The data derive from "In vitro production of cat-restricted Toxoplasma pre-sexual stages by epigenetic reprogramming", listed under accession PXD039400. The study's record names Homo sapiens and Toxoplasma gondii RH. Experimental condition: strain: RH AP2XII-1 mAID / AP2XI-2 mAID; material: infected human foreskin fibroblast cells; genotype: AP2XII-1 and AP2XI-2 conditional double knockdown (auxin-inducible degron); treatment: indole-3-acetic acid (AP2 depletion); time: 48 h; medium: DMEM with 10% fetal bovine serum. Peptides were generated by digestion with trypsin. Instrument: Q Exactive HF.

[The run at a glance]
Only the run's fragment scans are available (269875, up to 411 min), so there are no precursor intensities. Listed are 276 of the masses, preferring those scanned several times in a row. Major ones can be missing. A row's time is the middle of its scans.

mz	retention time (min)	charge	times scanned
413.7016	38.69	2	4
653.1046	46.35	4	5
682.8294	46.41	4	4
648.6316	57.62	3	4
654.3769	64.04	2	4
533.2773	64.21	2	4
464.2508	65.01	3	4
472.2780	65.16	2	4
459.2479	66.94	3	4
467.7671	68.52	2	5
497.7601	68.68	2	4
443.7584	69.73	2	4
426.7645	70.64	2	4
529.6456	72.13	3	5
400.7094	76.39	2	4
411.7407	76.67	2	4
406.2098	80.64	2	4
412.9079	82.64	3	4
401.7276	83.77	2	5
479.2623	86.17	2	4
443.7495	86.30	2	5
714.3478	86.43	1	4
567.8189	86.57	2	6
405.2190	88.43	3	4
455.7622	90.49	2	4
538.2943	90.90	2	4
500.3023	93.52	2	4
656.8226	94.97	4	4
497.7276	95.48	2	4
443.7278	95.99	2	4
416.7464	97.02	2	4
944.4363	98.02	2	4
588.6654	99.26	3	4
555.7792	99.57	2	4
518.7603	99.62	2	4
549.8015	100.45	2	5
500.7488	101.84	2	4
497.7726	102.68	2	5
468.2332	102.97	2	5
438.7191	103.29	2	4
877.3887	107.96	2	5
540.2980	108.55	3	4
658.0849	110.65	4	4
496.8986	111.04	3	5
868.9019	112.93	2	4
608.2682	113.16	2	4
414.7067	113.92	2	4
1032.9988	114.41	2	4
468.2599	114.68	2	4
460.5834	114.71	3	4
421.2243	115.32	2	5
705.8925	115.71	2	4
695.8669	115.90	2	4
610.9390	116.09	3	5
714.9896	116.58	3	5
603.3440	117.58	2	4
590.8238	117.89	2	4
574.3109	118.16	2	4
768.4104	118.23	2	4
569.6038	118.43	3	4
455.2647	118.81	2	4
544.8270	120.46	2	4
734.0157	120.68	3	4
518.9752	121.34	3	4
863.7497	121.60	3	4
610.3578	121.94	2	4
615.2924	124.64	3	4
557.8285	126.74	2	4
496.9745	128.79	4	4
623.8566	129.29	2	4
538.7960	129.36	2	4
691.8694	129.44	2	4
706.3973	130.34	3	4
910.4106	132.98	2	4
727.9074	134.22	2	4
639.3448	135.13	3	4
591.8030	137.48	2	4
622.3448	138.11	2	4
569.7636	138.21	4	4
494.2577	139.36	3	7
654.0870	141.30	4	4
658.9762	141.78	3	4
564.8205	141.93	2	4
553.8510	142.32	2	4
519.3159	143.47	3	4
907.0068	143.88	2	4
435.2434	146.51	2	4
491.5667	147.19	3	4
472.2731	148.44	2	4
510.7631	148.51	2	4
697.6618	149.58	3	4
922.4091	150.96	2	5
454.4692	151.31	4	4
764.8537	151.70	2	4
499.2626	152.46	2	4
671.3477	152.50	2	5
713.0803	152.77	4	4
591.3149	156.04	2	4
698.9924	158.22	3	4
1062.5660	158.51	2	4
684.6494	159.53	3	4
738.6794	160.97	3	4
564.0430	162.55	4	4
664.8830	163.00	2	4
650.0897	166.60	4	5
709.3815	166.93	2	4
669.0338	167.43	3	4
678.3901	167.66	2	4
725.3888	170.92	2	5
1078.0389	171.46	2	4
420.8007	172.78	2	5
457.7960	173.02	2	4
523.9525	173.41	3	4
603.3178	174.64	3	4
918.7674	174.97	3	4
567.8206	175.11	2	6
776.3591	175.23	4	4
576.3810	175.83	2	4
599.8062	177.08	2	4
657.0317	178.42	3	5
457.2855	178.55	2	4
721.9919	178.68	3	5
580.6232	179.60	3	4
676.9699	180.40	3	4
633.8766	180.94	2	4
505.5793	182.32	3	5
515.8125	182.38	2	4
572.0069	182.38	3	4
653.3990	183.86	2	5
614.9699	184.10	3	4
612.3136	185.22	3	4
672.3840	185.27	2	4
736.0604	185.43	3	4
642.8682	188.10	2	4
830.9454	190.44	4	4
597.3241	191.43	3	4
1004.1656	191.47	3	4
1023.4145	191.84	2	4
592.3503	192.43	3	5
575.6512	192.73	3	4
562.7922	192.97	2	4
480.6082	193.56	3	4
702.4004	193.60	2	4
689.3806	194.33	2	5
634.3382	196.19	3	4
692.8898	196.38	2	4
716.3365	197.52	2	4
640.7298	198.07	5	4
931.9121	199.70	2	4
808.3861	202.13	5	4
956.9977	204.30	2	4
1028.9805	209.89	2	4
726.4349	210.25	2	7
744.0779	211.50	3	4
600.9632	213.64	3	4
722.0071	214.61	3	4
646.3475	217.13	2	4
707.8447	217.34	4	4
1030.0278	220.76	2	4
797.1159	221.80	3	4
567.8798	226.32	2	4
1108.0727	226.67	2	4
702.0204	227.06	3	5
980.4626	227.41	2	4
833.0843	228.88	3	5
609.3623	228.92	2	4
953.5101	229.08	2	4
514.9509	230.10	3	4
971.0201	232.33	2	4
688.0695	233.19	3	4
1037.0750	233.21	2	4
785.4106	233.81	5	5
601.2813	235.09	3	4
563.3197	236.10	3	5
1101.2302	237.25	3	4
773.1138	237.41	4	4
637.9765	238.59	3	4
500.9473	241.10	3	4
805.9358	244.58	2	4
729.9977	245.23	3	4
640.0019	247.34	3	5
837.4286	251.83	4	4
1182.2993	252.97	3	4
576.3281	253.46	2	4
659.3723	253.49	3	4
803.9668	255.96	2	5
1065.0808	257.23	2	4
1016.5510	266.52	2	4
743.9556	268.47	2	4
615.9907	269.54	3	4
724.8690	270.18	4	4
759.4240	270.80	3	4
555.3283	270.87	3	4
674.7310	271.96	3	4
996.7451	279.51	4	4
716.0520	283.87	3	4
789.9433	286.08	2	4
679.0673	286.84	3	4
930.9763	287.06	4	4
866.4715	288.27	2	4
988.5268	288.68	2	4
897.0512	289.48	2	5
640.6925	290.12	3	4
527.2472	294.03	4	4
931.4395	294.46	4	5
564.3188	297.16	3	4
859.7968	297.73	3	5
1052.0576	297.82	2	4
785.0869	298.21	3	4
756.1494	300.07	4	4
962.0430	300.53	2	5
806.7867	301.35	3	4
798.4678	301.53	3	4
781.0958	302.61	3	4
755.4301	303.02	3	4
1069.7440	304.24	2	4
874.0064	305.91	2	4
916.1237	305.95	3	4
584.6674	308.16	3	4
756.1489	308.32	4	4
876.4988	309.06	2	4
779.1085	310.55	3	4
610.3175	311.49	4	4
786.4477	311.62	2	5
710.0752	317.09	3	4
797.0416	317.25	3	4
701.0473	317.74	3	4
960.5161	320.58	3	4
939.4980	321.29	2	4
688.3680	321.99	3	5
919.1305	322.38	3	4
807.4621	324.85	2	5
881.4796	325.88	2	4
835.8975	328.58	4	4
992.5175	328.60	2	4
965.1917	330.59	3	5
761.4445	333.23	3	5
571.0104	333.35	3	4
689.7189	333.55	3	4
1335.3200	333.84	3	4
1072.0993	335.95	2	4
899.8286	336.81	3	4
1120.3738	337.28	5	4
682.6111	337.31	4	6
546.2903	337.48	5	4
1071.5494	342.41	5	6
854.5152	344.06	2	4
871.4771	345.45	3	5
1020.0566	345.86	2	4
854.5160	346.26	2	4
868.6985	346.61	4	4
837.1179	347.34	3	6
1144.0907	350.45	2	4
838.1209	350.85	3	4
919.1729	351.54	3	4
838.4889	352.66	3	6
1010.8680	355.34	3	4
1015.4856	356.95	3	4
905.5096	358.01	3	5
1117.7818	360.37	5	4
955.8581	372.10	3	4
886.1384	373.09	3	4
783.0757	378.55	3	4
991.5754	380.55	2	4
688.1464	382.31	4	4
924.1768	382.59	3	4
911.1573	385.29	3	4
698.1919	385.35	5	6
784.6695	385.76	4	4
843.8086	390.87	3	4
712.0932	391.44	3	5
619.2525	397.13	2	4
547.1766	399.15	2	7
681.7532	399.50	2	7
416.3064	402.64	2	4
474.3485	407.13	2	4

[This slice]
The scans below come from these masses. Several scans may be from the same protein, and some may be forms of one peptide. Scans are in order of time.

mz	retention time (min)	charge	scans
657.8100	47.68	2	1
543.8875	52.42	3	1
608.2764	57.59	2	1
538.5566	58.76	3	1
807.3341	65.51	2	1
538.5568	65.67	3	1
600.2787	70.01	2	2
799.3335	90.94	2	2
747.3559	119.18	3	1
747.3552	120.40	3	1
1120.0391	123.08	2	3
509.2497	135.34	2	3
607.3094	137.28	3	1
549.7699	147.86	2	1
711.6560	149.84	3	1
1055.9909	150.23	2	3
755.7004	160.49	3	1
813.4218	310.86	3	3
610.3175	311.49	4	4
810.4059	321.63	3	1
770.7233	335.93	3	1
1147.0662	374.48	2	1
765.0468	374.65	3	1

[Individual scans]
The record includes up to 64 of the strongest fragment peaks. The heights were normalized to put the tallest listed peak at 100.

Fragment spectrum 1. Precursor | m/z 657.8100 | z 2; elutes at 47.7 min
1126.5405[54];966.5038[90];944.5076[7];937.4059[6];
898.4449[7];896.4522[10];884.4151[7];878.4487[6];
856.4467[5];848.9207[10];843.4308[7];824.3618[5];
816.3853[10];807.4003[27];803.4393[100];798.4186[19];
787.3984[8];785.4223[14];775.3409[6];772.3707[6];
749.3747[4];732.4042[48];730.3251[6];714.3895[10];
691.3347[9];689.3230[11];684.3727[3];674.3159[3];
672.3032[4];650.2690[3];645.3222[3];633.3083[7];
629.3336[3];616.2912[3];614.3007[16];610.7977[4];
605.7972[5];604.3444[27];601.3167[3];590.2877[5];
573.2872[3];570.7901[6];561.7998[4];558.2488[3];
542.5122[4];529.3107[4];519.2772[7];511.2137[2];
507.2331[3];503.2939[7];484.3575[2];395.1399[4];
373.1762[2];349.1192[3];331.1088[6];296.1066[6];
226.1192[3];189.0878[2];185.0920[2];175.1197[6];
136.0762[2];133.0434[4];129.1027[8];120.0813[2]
Interpretation: STC[Carbamidomethyl]YAQTSQIR (confidence 99%)
Marked peaks:
* 133.0434 = Imm-C(cam)
* 136.0762 = Imm-Y
* 175.1197 = y1
* 189.0878 = b2
* 331.1088 = b3-H2O
* 349.1192 = b3
* 395.1399 = internal C[Carbamidomethyl]YA
* 503.2939 = y4
* 604.3444 = y5
* 614.3007 = y10++
* 714.3895 = y6-H2O
* 732.4042 = y6
* 785.4223 = y7-H2O
* 803.4393 = y7
* 966.5038 = y8
* 1126.5405 = y9

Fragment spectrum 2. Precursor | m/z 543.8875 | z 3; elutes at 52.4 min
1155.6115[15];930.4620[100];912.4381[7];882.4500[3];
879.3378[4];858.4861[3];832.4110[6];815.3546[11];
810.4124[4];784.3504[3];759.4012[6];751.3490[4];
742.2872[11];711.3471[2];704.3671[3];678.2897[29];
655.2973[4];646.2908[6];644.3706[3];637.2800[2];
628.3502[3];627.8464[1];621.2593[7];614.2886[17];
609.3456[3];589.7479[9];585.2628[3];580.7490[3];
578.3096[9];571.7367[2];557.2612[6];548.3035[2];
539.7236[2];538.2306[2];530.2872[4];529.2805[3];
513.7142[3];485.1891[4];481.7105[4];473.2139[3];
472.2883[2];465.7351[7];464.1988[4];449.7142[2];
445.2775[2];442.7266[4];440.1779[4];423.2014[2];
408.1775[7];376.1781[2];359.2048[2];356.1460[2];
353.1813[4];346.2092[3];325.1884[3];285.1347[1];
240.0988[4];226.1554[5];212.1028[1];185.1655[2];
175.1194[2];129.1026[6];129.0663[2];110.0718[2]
Interpretation: NC[Carbamidomethyl]LTDFHGM[Oxidation]DM[Oxidation]TR (confidence 99%)
Marked peaks:
* 110.0718 = Imm-H
* 175.1194 = y1
* 212.1028 = y3++
* 359.2048 = y3-CH4SO
* 408.1775 = y7-CH4SO++
* 423.2014 = y3
* 440.1779 = y7++
* 464.1988 = b8-H2O++
* 481.7105 = y8-CH4SO++
* 513.7142 = y8++
* 538.2306 = y4
* 646.2908 = y11-CH4SO++
* 678.2897 = y11++
* 742.2872 = y6
* 879.3378 = y7

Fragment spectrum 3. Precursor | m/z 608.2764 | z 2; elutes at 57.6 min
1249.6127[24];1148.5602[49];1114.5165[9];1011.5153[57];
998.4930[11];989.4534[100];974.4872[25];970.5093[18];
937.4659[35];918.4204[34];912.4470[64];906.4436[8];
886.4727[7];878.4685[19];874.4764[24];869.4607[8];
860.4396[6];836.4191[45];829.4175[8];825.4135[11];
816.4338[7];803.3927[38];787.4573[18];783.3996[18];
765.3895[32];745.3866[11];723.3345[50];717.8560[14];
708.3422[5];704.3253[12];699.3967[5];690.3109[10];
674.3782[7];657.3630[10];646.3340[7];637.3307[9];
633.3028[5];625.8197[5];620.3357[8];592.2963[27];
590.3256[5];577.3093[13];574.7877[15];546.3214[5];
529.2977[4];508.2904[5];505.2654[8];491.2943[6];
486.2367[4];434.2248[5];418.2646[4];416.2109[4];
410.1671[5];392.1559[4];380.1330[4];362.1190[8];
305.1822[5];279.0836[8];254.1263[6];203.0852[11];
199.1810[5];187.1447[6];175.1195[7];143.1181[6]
Interpretation: M[Oxidation]MTIMSAEASK (confidence 50%); alternatively MM[Oxidation]TIMSAEASK (confidence 45%)
Localization is not certain.
Marked peaks for the first candidate:
* 279.0836 = b2
* 305.1822 = y3
* 362.1190 = b3-H2O
* 380.1330 = b3
* 416.2109 = y4-H2O
* 434.2248 = y4
* 505.2654 = y5
* 592.2963 = y6
* 723.3345 = y7
* 836.4191 = y8
* 937.4659 = y9
Likely interfering peptide: GITINATHVEYETSKR (3+, m/z 606.98): y1 175.1195, y4 491.2943, y5 620.3357, y6 783.3996, y7 912.4470, y8 1011.5153, y10 1249.6127

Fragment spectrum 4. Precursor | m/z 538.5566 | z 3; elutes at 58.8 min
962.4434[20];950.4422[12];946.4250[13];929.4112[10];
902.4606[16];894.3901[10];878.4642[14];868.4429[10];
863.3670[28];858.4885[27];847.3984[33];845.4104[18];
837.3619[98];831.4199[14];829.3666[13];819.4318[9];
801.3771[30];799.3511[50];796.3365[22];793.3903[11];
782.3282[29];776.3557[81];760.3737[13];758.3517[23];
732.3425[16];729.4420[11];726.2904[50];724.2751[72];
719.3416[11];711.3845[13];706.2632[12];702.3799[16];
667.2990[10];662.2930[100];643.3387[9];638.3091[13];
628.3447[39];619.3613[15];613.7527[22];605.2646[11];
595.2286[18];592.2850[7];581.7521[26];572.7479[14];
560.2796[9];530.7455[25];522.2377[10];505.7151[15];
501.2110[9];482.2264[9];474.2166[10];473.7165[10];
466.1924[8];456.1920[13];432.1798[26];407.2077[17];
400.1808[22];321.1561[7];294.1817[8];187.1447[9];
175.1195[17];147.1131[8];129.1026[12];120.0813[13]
Compared with scan 2, this peptide measures about 15.99 Da lighter. Shared peaks include that scan's y1. Moved by the same mass, divided by the ion's charge: scan 2's y3 to 407.2077, y4 to 522.2377, y6 to 726.2904, y7++ to 432.1798, y8++ to 505.7151.
Interpretation: NC[Carbamidomethyl]LTDFHGM[Oxidation]DMTR (confidence 99%)
Marked peaks:
* 120.0813 = Imm-F
* 175.1195 = y1
* 400.1808 = y7-CH4SO++
* 407.2077 = y3
* 432.1798 = y7++
* 473.7165 = y8-CH4SO++
* 474.2166 = y8-CH4SO++ iso1
* 505.7151 = y8++
* 522.2377 = y4
* 581.7521 = y10-CH4SO++
* 595.2286 = b10-H2O++
* 613.7527 = y10++
* 662.2930 = y6-CH4SO
* 726.2904 = y6
* 799.3511 = y7-CH4SO
* 946.4250 = y8-CH4SO

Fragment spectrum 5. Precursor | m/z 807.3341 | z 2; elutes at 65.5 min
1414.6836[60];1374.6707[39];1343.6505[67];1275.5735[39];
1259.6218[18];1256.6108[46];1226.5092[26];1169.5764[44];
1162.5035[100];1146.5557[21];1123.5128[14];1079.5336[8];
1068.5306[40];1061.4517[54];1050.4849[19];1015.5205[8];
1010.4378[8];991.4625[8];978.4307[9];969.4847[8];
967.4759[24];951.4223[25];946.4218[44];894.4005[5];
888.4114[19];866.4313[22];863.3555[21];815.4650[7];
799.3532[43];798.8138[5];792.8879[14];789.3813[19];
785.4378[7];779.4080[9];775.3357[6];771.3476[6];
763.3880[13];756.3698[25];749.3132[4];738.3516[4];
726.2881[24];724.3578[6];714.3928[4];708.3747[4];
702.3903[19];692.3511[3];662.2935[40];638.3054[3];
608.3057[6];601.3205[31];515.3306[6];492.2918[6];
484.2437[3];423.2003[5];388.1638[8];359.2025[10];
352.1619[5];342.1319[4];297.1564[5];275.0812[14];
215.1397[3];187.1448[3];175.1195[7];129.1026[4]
Relative to scan 2, this peptide measures about 15.99 Da lighter. The peaks in common include that scan's y1 and y3. Moved by the same mass: scan 2's y6 to 726.2881, y7 to 863.3555.
Interpretation: NC[Carbamidomethyl]LTDFHGMDM[Oxidation]TR (confidence 85%); alternatively none of these (confidence 15%)
Marked peaks:
* 175.1195 = y1
* 275.0812 = b2
* 359.2025 = y3-CH4SO
* 388.1638 = b3
* 423.2003 = y3
* 662.2935 = y6-CH4SO
* 726.2881 = y6
* 775.3357 = parent-CH4SO++
* 798.8138 = parent-NH3++
* 799.3532 = y7-CH4SO
* 863.3555 = y7
* 946.4218 = y8-CH4SO
* 1010.4378 = y8
* 1061.4517 = y9-CH4SO
* 1162.5035 = y10-CH4SO
* 1226.5092 = y10
* 1275.5735 = y11-CH4SO
Likely interfering peptide: VPASSTTTSASEGIFR (2+, m/z 805.91): y4 492.2918, y7 779.4080, y10 1068.5306, y11 1169.5764, y12 1256.6108, y13 1343.6505, y14 1414.6836

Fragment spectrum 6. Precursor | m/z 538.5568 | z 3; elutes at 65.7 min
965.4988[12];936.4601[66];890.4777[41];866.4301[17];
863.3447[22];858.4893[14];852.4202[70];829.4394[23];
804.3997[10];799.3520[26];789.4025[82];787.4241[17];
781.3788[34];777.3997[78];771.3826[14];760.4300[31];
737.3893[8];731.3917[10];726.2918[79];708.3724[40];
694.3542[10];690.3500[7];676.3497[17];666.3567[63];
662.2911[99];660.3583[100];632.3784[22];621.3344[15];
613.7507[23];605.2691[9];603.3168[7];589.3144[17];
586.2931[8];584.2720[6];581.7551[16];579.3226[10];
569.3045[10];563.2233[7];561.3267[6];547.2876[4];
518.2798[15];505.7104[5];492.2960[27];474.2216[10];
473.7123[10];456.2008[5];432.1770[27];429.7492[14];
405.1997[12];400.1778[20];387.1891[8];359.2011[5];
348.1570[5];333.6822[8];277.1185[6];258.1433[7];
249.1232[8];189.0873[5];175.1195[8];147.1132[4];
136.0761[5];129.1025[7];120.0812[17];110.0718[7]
The same precursor as scan 4, but 7 min later. A modification may sit on another residue here, which would move the fragments between the two sites. The peaks in common include scan 4's y1, y6, y7++, y8++ and y10++.
Interpretation: NC[Carbamidomethyl]LTDFHGMDM[Oxidation]TR (confidence 55%); alternatively NC[Carbamidomethyl]LTDFHGM[Oxidation]DMTR (confidence 35%)
Localization is not certain.
Marked peaks for the first candidate:
* 110.0718 = Imm-H
* 120.0812 = Imm-F
* 175.1195 = y1
* 359.2011 = y3-CH4SO
* 400.1778 = y7-CH4SO++
* 432.1770 = y7++
* 473.7123 = y8-CH4SO++
* 505.7104 = y8++
* 563.2233 = y9++
* 605.2691 = y5-CH4SO
* 613.7507 = y10++
* 662.2911 = y6-CH4SO
* 726.2918 = y6
* 799.3520 = y7-CH4SO
* 863.3447 = y7

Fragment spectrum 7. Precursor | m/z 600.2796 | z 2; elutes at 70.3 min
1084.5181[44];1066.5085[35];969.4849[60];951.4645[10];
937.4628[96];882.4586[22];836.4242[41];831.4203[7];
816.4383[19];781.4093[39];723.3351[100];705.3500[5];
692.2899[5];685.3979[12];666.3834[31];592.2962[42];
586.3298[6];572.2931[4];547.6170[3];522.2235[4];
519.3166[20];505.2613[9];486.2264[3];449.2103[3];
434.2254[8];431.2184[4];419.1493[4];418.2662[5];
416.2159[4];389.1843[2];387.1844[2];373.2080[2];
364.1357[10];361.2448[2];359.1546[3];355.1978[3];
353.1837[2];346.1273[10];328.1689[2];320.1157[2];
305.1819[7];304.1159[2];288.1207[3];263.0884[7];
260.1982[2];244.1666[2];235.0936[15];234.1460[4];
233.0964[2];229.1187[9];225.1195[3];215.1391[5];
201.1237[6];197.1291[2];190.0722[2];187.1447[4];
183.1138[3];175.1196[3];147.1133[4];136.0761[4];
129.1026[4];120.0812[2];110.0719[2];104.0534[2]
Interpretation: MMTIMSAEASK (confidence 99%)
Marked peaks:
* 104.0534 = Imm-M
* 129.1026 = y1-H2O
* 147.1133 = y1
* 187.1447 = internal TI-CO
* 197.1291 = internal TI-H2O
* 215.1391 = internal TI
* 233.0964 = internal MT
* 234.1460 = y2
* 235.0936 = a2
* 263.0884 = b2
* 288.1207 = internal SAE
* 305.1819 = y3
* 346.1273 = b3-H2O
* 359.1546 = internal SAEA
* 364.1357 = b3
* 416.2159 = y4-H2O
* 434.2254 = y4
* 505.2613 = y5
* 592.2962 = y6
* 723.3351 = y7
* 836.4242 = y8
* 937.4628 = y9

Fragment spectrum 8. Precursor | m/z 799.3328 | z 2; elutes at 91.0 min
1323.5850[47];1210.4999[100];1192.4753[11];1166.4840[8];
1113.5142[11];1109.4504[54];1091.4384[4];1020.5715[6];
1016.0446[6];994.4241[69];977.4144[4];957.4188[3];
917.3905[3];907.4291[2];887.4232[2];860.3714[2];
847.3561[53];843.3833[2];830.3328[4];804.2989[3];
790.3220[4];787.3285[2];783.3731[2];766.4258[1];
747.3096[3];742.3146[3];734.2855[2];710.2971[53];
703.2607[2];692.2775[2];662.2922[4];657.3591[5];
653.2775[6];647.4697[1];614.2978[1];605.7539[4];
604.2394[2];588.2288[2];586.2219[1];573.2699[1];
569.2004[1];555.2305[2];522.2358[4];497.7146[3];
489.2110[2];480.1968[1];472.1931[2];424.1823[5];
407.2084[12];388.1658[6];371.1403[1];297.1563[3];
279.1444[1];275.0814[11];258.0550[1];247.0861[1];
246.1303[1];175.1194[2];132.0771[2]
Compared with scan 4, this peptide measures about 16.00 Da lighter. The peaks in common include that scan's y1, y3 and y4. Moved by the same mass, divided by the ion's charge: that scan's y6 to 710.2971, y7++ to 424.1823, y8++ to 497.7146, y10++ to 605.7539.
Interpretation: NC[Carbamidomethyl]LTDFHGMDMTR (confidence 99%)
Marked peaks:
* 175.1194 = y1
* 247.0861 = a2
* 258.0550 = b2-NH3
* 275.0814 = b2
* 371.1403 = b3-NH3
* 388.1658 = b3
* 407.2084 = y3
* 424.1823 = y7++
* 489.2110 = b4
* 497.7146 = y8++
* 522.2358 = y4
* 555.2305 = y9++
* 604.2394 = b5
* 605.7539 = y10++
* 653.2775 = y5
* 662.2922 = y11++
* 710.2971 = y6
* 734.2855 = b6-NH3
* 742.3146 = y12++
* 790.3220 = parent-H2O++
* 830.3328 = y7-NH3
* 847.3561 = y7
* 994.4241 = y8
* 1091.4384 = y9-H2O
* 1109.4504 = y9
* 1210.4999 = y10
* 1323.5850 = y11

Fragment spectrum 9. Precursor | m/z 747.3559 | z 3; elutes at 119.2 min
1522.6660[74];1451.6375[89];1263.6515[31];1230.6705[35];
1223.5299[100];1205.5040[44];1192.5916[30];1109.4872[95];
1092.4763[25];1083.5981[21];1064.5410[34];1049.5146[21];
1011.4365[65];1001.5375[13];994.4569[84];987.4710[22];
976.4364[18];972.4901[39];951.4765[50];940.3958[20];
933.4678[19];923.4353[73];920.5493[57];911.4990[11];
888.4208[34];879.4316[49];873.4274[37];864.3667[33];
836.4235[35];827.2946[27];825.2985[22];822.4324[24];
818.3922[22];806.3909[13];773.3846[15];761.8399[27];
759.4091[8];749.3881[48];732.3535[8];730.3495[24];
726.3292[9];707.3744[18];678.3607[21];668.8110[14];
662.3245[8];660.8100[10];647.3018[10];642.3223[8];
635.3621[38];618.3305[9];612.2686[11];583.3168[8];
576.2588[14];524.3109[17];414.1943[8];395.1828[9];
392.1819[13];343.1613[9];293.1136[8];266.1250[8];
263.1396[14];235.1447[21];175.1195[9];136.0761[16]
Interpretation: VYEVNLADLNN[Deamidated]DEDQGFRK (confidence 98%)
Marked peaks:
* 136.0761 = Imm-Y
* 235.1447 = a2
* 263.1396 = b2
* 293.1136 = internal YE
* 343.1613 = internal EVN
* 392.1819 = b3
* 612.2686 = y10++
* 618.3305 = y5-NH3
* 635.3621 = y5
* 668.8110 = y11++
* 726.3292 = y12++
* 761.8399 = y13++
* 818.3922 = y14++
* 879.4316 = y7
* 994.4569 = y8
* 1109.4872 = y9
* 1223.5299 = y10
* 1451.6375 = y12
* 1522.6660 = y13

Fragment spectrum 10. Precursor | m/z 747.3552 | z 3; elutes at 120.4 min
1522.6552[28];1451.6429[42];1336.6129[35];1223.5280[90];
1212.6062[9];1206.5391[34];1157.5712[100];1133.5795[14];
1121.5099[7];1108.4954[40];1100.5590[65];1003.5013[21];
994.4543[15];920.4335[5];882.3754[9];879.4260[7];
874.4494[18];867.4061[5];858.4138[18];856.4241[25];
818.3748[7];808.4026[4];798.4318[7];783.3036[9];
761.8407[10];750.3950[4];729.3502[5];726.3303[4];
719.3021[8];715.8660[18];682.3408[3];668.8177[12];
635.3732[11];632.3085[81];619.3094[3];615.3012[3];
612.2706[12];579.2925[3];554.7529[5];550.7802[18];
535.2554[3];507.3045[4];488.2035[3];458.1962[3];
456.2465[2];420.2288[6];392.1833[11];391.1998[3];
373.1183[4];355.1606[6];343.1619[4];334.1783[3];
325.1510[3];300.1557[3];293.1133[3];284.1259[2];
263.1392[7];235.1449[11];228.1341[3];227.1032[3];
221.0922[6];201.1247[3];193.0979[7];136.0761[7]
The same precursor as scan 9. A modification may sit on another residue here, which would move the fragments between the two sites. Recurring here: scan 9's y10, y10++, y11++, y12, y12++, y13, y13++ and y14++.
Interpretation: VYEVNLADLN[Deamidated]NDEDQGFRK (confidence 99%)
Marked peaks:
* 136.0761 = Imm-Y
* 235.1449 = a2
* 263.1392 = b2
* 300.1557 = internal LAD
* 325.1510 = internal EVN-H2O
* 343.1619 = internal EVN
* 392.1833 = b3
* 456.2465 = internal EVNL
* 507.3045 = y4
* 554.7529 = y9++
* 612.2706 = y10++
* 635.3732 = y5
* 668.8177 = y11++
* 726.3303 = y12++
* 750.3950 = y6
* 761.8407 = y13++
* 818.3748 = y14++
* 879.4260 = y7
* 994.4543 = y8
* 1108.4954 = y9
* 1223.5280 = y10
* 1336.6129 = y11
* 1451.6429 = y12
* 1522.6552 = y13

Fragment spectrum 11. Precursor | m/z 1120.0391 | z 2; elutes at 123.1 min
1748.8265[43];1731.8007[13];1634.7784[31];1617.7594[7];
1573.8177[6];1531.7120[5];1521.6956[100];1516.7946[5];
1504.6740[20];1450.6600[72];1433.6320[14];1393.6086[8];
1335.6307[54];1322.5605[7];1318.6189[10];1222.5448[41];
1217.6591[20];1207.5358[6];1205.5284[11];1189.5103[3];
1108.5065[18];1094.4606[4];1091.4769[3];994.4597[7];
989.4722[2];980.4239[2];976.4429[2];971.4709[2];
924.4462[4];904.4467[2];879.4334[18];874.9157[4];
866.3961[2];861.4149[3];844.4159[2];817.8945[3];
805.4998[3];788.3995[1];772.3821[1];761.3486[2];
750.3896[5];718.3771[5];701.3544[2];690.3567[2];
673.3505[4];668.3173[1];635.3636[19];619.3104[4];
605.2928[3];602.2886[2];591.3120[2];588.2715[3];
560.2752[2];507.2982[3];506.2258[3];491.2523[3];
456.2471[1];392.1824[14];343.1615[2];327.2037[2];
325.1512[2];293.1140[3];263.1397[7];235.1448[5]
Relative to scan 10, the neutral mass is about 0.98 Da lighter. Recurring here: that scan's b2, b3, y5, y6, y7, y8 and y9. Shifted by that mass, divided by the ion's charge: that scan's y10 to 1222.5448, y11 to 1335.6307, y11++ to 668.3173, y12 to 1450.6600, y13 to 1521.6956.
Interpretation: VYEVNLADLNNDEDQGFRK (confidence 99%)
Marked peaks:
* 235.1448 = a2
* 263.1397 = b2
* 293.1140 = internal YE
* 325.1512 = internal EVN-H2O
* 327.2037 = internal VNL
* 343.1615 = internal EVN
* 392.1824 = b3
* 456.2471 = internal EVNL
* 491.2523 = b4
* 506.2258 = internal YEVN
* 588.2715 = b5-NH3
* 605.2928 = b5
* 635.3636 = y5
* 668.3173 = y11++
* 701.3544 = b6-NH3
* 718.3771 = b6
* 750.3896 = y6
* 761.3486 = y13++
* 772.3821 = b7-NH3
* 817.8945 = y14++
* 861.4149 = y7-H2O
* 866.3961 = y15-NH3++
* 874.9157 = y15++
* 879.4334 = y7
* 904.4467 = b8
* 924.4462 = y16++
* 976.4429 = y8-H2O
* 994.4597 = y8
* 1091.4769 = y9-NH3
* 1108.5065 = y9
* 1205.5284 = y10-NH3
* 1222.5448 = y10
* 1335.6307 = y11
* 1433.6320 = y12-NH3
* 1450.6600 = y12
* 1504.6740 = y13-NH3
* 1521.6956 = y13
* 1617.7594 = y14-NH3
* 1634.7784 = y14
* 1731.8007 = y15-NH3
* 1748.8265 = y15

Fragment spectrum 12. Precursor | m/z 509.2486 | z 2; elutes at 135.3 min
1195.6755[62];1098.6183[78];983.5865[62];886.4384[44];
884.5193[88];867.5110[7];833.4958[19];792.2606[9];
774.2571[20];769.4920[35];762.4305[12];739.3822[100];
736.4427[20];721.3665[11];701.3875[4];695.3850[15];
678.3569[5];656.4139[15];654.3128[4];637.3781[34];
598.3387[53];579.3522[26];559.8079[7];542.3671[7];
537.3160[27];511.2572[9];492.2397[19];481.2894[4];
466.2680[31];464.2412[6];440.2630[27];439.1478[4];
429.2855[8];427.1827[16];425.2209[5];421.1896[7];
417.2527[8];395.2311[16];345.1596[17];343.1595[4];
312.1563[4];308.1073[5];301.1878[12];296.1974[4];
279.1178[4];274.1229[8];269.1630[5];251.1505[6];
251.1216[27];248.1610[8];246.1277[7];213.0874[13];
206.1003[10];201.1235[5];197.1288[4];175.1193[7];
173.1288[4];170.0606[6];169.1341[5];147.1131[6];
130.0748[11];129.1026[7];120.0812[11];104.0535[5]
Interpretation: MFC[Carbamidomethyl]IAFTK (confidence 99%)
Marked peaks:
* 104.0535 = Imm-M
* 120.0812 = Imm-F
* 129.1026 = y1-H2O
* 147.1131 = y1
* 248.1610 = y2
* 251.1216 = a2
* 279.1178 = b2
* 345.1596 = internal C[Carbamidomethyl]IA
* 395.2311 = y3
* 421.1896 = internal FC[Carbamidomethyl]I
* 439.1478 = b3
* 466.2680 = y4
* 579.3522 = y5
* 721.3665 = y6-H2O
* 739.3822 = y6

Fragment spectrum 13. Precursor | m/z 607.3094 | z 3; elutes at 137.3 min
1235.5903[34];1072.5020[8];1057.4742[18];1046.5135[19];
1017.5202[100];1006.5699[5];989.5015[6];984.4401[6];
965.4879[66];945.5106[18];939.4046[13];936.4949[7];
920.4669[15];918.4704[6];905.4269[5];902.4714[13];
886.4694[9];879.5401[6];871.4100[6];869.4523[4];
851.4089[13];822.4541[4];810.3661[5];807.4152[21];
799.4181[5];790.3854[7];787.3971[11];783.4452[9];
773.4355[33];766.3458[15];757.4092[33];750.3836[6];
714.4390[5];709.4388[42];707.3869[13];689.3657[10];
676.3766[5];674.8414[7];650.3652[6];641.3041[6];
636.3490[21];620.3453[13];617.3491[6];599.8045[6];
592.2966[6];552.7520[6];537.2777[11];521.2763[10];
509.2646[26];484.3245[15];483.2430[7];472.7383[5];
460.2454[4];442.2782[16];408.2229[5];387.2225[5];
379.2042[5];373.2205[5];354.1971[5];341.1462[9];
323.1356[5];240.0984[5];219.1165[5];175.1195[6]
Interpretation: EQTLISMPYHVC[Carbamidomethyl]TLK (confidence 99%)
Marked peaks:
* 240.0984 = b2-H2O
* 341.1462 = b3-H2O
* 379.2042 = y6++
* 509.2646 = y8++
* 521.2763 = y4
* 620.3453 = y5
* 674.8414 = y11++
* 757.4092 = y6
* 920.4669 = y7
* 1017.5202 = y8
* 1235.5903 = y10
Likely interfering peptide: HAVASAVAATGLPALVM[Oxidation]AR (3+, m/z 608.01): y1 175.1195, b6 537.2777, b7 636.3490, b8 707.3869, y7 773.4355, b11 936.4949

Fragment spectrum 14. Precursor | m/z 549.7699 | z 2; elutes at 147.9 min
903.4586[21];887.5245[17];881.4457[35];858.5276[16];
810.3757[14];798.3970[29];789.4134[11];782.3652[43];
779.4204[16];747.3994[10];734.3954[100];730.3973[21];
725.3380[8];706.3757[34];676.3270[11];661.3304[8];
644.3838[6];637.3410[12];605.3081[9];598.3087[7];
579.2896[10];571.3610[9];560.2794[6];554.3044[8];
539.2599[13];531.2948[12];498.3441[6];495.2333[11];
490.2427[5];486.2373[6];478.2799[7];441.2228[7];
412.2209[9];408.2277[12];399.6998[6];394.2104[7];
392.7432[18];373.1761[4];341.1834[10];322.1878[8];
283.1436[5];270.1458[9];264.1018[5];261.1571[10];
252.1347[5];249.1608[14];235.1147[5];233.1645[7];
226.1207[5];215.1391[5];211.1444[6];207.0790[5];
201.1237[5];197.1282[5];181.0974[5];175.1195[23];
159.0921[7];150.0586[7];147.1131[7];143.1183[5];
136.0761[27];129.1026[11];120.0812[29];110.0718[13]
Interpretation: no reliable match

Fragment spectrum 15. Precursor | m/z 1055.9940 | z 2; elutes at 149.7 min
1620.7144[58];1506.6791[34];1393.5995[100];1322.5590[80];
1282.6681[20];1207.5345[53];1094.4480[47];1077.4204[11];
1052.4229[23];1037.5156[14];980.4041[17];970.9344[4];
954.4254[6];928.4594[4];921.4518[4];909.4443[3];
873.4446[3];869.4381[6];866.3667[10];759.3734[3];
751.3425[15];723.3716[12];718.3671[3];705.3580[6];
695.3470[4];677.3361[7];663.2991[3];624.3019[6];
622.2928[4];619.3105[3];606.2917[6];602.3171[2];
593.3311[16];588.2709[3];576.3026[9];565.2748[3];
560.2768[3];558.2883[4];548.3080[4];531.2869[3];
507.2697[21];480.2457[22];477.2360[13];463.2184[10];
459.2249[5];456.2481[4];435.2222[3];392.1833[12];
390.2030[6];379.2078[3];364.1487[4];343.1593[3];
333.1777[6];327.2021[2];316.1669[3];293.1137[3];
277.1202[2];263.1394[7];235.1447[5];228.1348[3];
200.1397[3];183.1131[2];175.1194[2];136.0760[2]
Against scan 11, this peptide measures about 128.09 Da lighter. Shared peaks include scan 11's b2, b3 and b6. Shifted by that mass: scan 11's y5 to 507.2697 (y4 here), y6 to 622.2928 (y5 here), y7 to 751.3425 (y6 here), y8 to 866.3667 (y7 here), y9 to 980.4041 (y8 here).
Interpretation: VYEVNLADLNNDEDQGFR (confidence 99%)
Marked peaks:
* 136.0760 = Imm-Y
* 175.1194 = y1
* 200.1397 = internal NL-CO
* 228.1348 = internal NL
* 235.1447 = a2
* 263.1394 = b2
* 293.1137 = internal YE
* 327.2021 = internal VNL
* 343.1593 = internal EVN
* 379.2078 = y3
* 392.1833 = b3
* 456.2481 = internal EVNL
* 507.2697 = y4
* 588.2709 = b5-NH3
* 622.2928 = y5
* 718.3671 = b6
* 751.3425 = y6
* 866.3667 = y7
* 980.4041 = y8
* 1077.4204 = y9-NH3
* 1094.4480 = y9
* 1207.5345 = y10
* 1322.5590 = y11
* 1393.5995 = y12
* 1506.6791 = y13
* 1620.7144 = y14

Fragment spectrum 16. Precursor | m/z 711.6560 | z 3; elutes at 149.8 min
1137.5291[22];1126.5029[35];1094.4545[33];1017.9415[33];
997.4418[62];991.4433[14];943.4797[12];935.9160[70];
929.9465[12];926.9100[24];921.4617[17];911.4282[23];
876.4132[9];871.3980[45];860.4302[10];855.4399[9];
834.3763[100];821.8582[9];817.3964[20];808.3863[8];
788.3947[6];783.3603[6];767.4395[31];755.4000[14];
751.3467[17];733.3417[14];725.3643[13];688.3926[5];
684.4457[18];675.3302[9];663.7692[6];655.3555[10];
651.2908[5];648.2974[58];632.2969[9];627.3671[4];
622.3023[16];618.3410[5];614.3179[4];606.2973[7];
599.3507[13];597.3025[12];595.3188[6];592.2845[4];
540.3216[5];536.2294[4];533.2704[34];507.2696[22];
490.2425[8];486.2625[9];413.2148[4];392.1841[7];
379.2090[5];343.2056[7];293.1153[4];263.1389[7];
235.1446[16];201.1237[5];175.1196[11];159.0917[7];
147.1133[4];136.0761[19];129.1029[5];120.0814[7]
Against scan 15, the neutral mass is about 21.97 Da heavier. Recurring here: that scan's b2, b3, y1, y3, y4, y5, y6 and y9.
Interpretation: VYEVNLADLNNDEDQGFR with a sodium ion in place of a proton (+21.982 Da); the site is not settled (confidence 90%)
Marked peaks:
* 120.0814 = Imm-F
* 136.0761 = Imm-Y
* 175.1196 = y1
* 235.1446 = a2
* 263.1389 = b2
* 379.2090 = y3
* 392.1841 = b3
* 490.2425 = y4-NH3
* 507.2696 = y4
* 622.3023 = y5
* 663.7692 = y11-H2O++
* 751.3467 = y6
* 821.8582 = y14++
* 871.3980 = y15++
* 926.9100 = y16-H2O++
* 935.9160 = y16++
* 1094.4545 = y9

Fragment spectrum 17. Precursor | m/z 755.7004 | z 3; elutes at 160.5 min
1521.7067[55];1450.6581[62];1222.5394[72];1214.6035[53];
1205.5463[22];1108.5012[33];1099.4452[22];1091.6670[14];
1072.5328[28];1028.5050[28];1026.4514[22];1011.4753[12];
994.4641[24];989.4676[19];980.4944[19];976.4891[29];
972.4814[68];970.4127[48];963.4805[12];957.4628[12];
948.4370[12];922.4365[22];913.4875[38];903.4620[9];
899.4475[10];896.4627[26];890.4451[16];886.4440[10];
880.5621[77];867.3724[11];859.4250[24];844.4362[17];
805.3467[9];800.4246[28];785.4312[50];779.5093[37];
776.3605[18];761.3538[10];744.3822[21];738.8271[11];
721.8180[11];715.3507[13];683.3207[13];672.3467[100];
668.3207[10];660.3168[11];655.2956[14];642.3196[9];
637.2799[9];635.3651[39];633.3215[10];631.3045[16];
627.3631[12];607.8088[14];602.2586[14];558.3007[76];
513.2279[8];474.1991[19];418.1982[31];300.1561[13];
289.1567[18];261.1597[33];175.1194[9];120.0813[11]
Compared with scan 11, this peptide measures about 26.02 Da heavier. The peaks in common include scan 11's y5, y8, y9, y10, y11++, y12, y13 and y13++. Shifted by that mass: that scan's b2 to 289.1567, b3 to 418.1982, b5 to 631.3045, b6 to 744.3822.
Interpretation: [Delta:H(2)C(2)]-VYEVNLADLNNDEDQGFRK (confidence 80%); alternatively none of these (confidence 20%)
Marked peaks:
* 120.0813 = Imm-F
* 261.1597 = a2
* 289.1567 = b2
* 300.1561 = internal LAD
* 418.1982 = b3
* 631.3045 = b5
* 635.3651 = y5
* 668.3207 = y11++
* 744.3822 = b6
* 761.3538 = y13++
* 994.4641 = y8
* 1108.5012 = y9
* 1222.5394 = y10
* 1450.6581 = y12
* 1521.7067 = y13

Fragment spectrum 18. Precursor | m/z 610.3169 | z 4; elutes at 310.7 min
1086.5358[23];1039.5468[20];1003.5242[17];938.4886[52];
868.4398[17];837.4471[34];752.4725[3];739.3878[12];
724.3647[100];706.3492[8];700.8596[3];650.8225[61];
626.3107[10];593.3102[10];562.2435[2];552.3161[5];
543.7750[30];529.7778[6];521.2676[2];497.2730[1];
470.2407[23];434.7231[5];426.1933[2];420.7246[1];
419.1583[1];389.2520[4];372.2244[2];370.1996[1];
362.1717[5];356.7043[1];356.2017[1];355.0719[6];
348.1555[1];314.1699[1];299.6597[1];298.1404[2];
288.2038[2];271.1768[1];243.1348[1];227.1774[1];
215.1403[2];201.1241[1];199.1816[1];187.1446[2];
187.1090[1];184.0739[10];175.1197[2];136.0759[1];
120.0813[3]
Interpretation: KC[Carbamidomethyl]HSLIEAFVDVTTLDGYTLR (confidence 99%)
Marked peaks:
* 120.0813 = Imm-F
* 136.0759 = Imm-Y
* 175.1197 = y1
* 187.1446 = internal TL-CO
* 199.1816 = internal LI-CO
* 201.1241 = internal SL
* 215.1403 = internal TL
* 227.1774 = internal LI
* 243.1348 = internal IE
* 271.1768 = y2-NH3
* 288.2038 = y2
* 314.1699 = internal IEA
* 348.1555 = internal EAF
* 362.1717 = internal FVD
* 370.1996 = b6++
* 372.2244 = y3-NH3
* 389.2520 = y3
* 426.1933 = b3
* 434.7231 = b7++
* 470.2407 = b8++
* 543.7750 = b9++
* 552.3161 = y4
* 593.3102 = b10++
* 626.3107 = b5
* 650.8225 = b11++
* 706.3492 = y6-H2O
* 724.3647 = y6
* 739.3878 = b6
* 837.4471 = y7
* 868.4398 = b7
* 938.4886 = y8
* 1039.5468 = y9
* 1086.5358 = b9

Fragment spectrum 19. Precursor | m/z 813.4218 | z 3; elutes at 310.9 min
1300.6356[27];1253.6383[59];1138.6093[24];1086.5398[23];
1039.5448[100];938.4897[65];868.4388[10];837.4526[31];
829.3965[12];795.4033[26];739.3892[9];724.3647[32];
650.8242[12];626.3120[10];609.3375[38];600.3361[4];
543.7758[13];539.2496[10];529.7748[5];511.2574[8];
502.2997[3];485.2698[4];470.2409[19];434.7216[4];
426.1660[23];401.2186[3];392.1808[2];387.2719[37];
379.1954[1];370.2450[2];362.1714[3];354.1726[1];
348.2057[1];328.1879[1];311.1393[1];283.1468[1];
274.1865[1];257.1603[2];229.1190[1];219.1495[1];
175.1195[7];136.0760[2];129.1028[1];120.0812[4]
The same neutral mass as scan 18, at another charge and at about the same time. Shared peaks include that scan's b9, b9++, b11++, y1, y6, y7, y8 and y9.
Interpretation: KC[Carbamidomethyl]HSLIEAFVDVTTLDGYTLR (confidence 99%)
Marked peaks:
* 120.0812 = Imm-F
* 136.0760 = Imm-Y
* 175.1195 = y1
* 229.1190 = internal LD
* 354.1726 = y6-NH3++
* 362.1714 = internal FVD
* 434.7216 = b7++
* 470.2409 = b8++
* 543.7758 = b9++
* 609.3375 = y5
* 626.3120 = b5
* 650.8242 = b11++
* 724.3647 = y6
* 739.3892 = b6
* 837.4526 = y7
* 868.4388 = b7
* 938.4897 = y8
* 1039.5448 = y9
* 1086.5398 = b9
* 1138.6093 = y10
* 1253.6383 = y11
* 1300.6356 = b11

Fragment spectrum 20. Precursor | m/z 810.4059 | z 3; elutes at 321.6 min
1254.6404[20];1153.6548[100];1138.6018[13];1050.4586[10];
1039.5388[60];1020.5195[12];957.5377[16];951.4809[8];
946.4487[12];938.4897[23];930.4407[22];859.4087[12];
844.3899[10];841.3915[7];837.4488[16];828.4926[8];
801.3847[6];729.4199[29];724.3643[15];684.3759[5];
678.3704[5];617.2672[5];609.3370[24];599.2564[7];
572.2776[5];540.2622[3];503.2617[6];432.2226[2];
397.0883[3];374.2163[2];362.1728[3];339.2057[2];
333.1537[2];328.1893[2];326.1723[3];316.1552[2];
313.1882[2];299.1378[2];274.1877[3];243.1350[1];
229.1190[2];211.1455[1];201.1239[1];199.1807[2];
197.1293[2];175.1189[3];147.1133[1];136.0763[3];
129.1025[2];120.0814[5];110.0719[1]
Relative to scan 18, the neutral mass is about 9.04 Da lighter. Shared peaks include that scan's y1, y6, y7, y8 and y9. Shifted by that mass: scan 18's b5 to 617.2672, b7 to 859.4087.
Interpretation: KC[Trioxidation]HSLIEAFVDVTTLDGYTLR (confidence 80%); alternatively none of these (confidence 20%)
Marked peaks:
* 110.0719 = Imm-H
* 120.0814 = Imm-F
* 136.0763 = Imm-Y
* 175.1189 = y1
* 201.1239 = internal SL
* 229.1190 = internal LD
* 243.1350 = internal IE
* 362.1728 = internal FVD
* 599.2564 = b5-H2O
* 609.3370 = y5
* 617.2672 = b5
* 724.3643 = y6
* 837.4488 = y7
* 841.3915 = b7-H2O
* 859.4087 = b7
* 930.4407 = b8
* 938.4897 = y8
* 1039.5388 = y9
* 1138.6018 = y10

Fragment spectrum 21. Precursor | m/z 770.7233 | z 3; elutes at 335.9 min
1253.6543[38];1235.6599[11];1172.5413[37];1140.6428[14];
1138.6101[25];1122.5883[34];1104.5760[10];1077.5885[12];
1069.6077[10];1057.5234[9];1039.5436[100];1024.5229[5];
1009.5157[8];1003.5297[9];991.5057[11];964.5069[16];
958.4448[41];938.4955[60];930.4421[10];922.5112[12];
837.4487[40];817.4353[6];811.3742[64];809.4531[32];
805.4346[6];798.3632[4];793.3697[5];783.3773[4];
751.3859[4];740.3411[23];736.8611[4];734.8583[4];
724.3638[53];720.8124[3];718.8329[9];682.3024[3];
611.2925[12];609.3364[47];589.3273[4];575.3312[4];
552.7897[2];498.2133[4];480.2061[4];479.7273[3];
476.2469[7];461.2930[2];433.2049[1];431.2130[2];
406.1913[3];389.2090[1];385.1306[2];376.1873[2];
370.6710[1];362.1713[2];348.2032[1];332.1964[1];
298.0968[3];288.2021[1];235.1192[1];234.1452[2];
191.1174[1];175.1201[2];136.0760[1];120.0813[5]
Against scan 18, the neutral mass is about 128.09 Da lighter. The peaks in common include that scan's y1, y2, y6, y7, y8 and y9. Shifted by that mass, divided by the ion's charge: that scan's b3 to 298.0968 (b2 here), b5 to 498.2133 (b4 here), b6 to 611.2925 (b5 here), b7 to 740.3411 (b6 here), b7++ to 370.6710 (b6++ here).
Interpretation: C[Carbamidomethyl]HSLIEAFVDVTTLDGYTLR (confidence 99%)
Marked peaks:
* 120.0813 = Imm-F
* 136.0760 = Imm-Y
* 175.1201 = y1
* 288.2021 = y2
* 298.0968 = b2
* 362.1713 = internal FVD
* 370.6710 = b6++
* 385.1306 = b3
* 406.1913 = b7++
* 431.2130 = internal TTLD
* 479.7273 = b8++
* 480.2061 = b4-H2O
* 498.2133 = b4
* 609.3364 = y5
* 611.2925 = b5
* 724.3638 = y6
* 740.3411 = b6
* 783.3773 = a7
* 793.3697 = b7-H2O
* 811.3742 = b7
* 837.4487 = y7
* 938.4955 = y8
* 958.4448 = b8
* 1039.5436 = y9
* 1057.5234 = b9
* 1138.6101 = y10
* 1172.5413 = b10

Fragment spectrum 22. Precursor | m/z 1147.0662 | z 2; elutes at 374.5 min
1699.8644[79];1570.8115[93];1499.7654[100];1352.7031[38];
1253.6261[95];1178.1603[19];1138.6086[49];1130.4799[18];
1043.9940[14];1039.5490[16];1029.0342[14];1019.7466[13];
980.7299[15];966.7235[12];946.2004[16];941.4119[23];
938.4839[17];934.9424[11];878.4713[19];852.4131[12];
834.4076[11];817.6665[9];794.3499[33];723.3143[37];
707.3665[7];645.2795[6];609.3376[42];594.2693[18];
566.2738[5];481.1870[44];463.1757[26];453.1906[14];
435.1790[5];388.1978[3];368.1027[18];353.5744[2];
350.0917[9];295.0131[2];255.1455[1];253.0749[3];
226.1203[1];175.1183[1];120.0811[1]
Against scan 21, the neutral mass is about 17.03 Da lighter. Recurring here: scan 21's y1, y5, y8, y9 and y10. Moved by the same mass: scan 21's b3 to 368.1027, b4 to 481.1870, b5 to 594.2693, b6 to 723.3143, b7 to 794.3499.
Interpretation: C[Pyro-carbamidomethyl]HSLIEAFVDVTTLDGYTLR (confidence 70%); alternatively none of these (confidence 30%)
Marked peaks:
* 120.0811 = Imm-F
* 175.1183 = y1
* 253.0749 = a2
* 350.0917 = b3-H2O
* 368.1027 = b3
* 453.1906 = a4
* 463.1757 = b4-H2O
* 481.1870 = b4
* 566.2738 = a5
* 594.2693 = b5
* 609.3376 = y5
* 723.3143 = b6
* 794.3499 = b7
* 938.4839 = y8
* 941.4119 = b8
* 1039.5490 = y9
* 1138.6086 = y10
* 1253.6261 = y11
* 1352.7031 = y12
* 1499.7654 = y13
* 1570.8115 = y14
* 1699.8644 = y15

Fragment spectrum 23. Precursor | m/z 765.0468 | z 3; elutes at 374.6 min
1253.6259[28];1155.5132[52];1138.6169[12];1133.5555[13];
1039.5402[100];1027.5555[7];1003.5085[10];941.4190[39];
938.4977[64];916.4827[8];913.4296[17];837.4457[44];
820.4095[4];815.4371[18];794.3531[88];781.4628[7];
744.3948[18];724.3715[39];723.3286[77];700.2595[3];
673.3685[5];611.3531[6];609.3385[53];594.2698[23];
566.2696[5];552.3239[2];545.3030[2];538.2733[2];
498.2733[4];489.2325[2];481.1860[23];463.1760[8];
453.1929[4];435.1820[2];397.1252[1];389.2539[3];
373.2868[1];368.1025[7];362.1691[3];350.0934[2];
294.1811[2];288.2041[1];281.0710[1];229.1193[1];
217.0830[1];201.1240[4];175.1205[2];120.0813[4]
Against scan 21, the neutral mass is about 17.03 Da lighter. The peaks in common include that scan's y1, y2, y5, y6, y7, y8, y9 and y10. Shifted by that mass: scan 21's b2 to 281.0710, b3 to 368.1025, b4 to 481.1860, b5 to 594.2698, b7 to 794.3531.
Interpretation: C[Pyro-carbamidomethyl]HSLIEAFVDVTTLDGYTLR (confidence 75%); alternatively none of these (confidence 25%)
Marked peaks:
* 120.0813 = Imm-F
* 175.1205 = y1
* 201.1240 = internal SL
* 229.1193 = internal LD
* 281.0710 = b2
* 288.2041 = y2
* 350.0934 = b3-H2O
* 362.1691 = internal FVD
* 368.1025 = b3
* 389.2539 = y3
* 453.1929 = a4
* 463.1760 = b4-H2O
* 481.1860 = b4
* 552.3239 = y4
* 594.2698 = b5
* 609.3385 = y5
* 724.3715 = y6
* 794.3531 = b7
* 820.4095 = y7-NH3
* 837.4457 = y7
* 913.4296 = a8
* 938.4977 = y8
* 941.4190 = b8
* 1039.5402 = y9
* 1138.6169 = y10
* 1155.5132 = b10
* 1253.6259 = y11

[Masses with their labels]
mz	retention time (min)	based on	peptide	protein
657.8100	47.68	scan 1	STC[Carbamidomethyl]YAQTSQIR	Small ribosomal subunit protein eS1 (B9PGG2)
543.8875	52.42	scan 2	NC[Carbamidomethyl]LTDFHGM[Oxidation]DM[Oxidation]TR	Small ribosomal subunit protein eS1 (B9PGG2)
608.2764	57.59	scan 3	M[Oxidation]MTIMSAEASK (site uncertain)	Small ribosomal subunit protein eS1 (B9PGG2)
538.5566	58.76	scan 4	NC[Carbamidomethyl]LTDFHGM[Oxidation]DMTR	Small ribosomal subunit protein eS1 (B9PGG2)
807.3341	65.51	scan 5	NC[Carbamidomethyl]LTDFHGMDM[Oxidation]TR	Small ribosomal subunit protein eS1 (B9PGG2)
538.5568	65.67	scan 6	NC[Carbamidomethyl]LTDFHGMDM[Oxidation]TR (site uncertain)	Small ribosomal subunit protein eS1 (B9PGG2)
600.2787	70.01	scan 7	MMTIMSAEASK	Small ribosomal subunit protein eS1 (B9PGG2)
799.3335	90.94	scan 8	NC[Carbamidomethyl]LTDFHGMDMTR	Small ribosomal subunit protein eS1 (B9PGG2)
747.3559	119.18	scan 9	VYEVNLADLNN[Deamidated]DEDQGFRK	Small ribosomal subunit protein eS1 (B9PGG2)
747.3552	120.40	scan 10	VYEVNLADLN[Deamidated]NDEDQGFRK	Small ribosomal subunit protein eS1 (B9PGG2)
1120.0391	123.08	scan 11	VYEVNLADLNNDEDQGFRK	Small ribosomal subunit protein eS1 (B9PGG2)
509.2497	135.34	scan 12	MFC[Carbamidomethyl]IAFTK	Small ribosomal subunit protein eS1 (B9PGG2)
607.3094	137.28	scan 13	EQTLISMPYHVC[Carbamidomethyl]TLK	SEC63
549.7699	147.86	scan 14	no label	-
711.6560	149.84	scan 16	VYEVNLADLNNDEDQGFR with a sodium ion in place of a proton (+21.982 Da); the site is not settled	Small ribosomal subunit protein eS1 (B9PGG2)
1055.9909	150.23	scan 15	VYEVNLADLNNDEDQGFR	Small ribosomal subunit protein eS1 (B9PGG2)
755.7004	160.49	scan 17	[Delta:H(2)C(2)]-VYEVNLADLNNDEDQGFRK (uncertain)	Small ribosomal subunit protein eS1 (B9PGG2), if the peptide is right
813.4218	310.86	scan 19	KC[Carbamidomethyl]HSLIEAFVDVTTLDGYTLR	Small ribosomal subunit protein eS1 (B9PGG2)
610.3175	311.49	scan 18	KC[Carbamidomethyl]HSLIEAFVDVTTLDGYTLR	Small ribosomal subunit protein eS1 (B9PGG2)
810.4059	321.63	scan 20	KC[Trioxidation]HSLIEAFVDVTTLDGYTLR (uncertain)	Small ribosomal subunit protein eS1 (B9PGG2), if the peptide is right
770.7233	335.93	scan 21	C[Carbamidomethyl]HSLIEAFVDVTTLDGYTLR	Small ribosomal subunit protein eS1 (B9PGG2)
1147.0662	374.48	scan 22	C[Pyro-carbamidomethyl]HSLIEAFVDVTTLDGYTLR (uncertain)	Small ribosomal subunit protein eS1 (B9PGG2), if the peptide is right
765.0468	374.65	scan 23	C[Pyro-carbamidomethyl]HSLIEAFVDVTTLDGYTLR (uncertain)	Small ribosomal subunit protein eS1 (B9PGG2), if the peptide is right

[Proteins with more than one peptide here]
- Scans 1, 2, 3, 4, 5, 6, 7, 8, 9, 10, 11, 12, 15, 16, 18, 19 and 21: 8 peptides of Small ribosomal subunit protein eS1 (BN1205_022930, B9PGG2, Toxoplasma gondii). These scans cover residues 65-83, 95-107, 116-144, 152-162 and 168-178 of its 259 residues. Scans 17, 20, 22 and 23 may belong here too.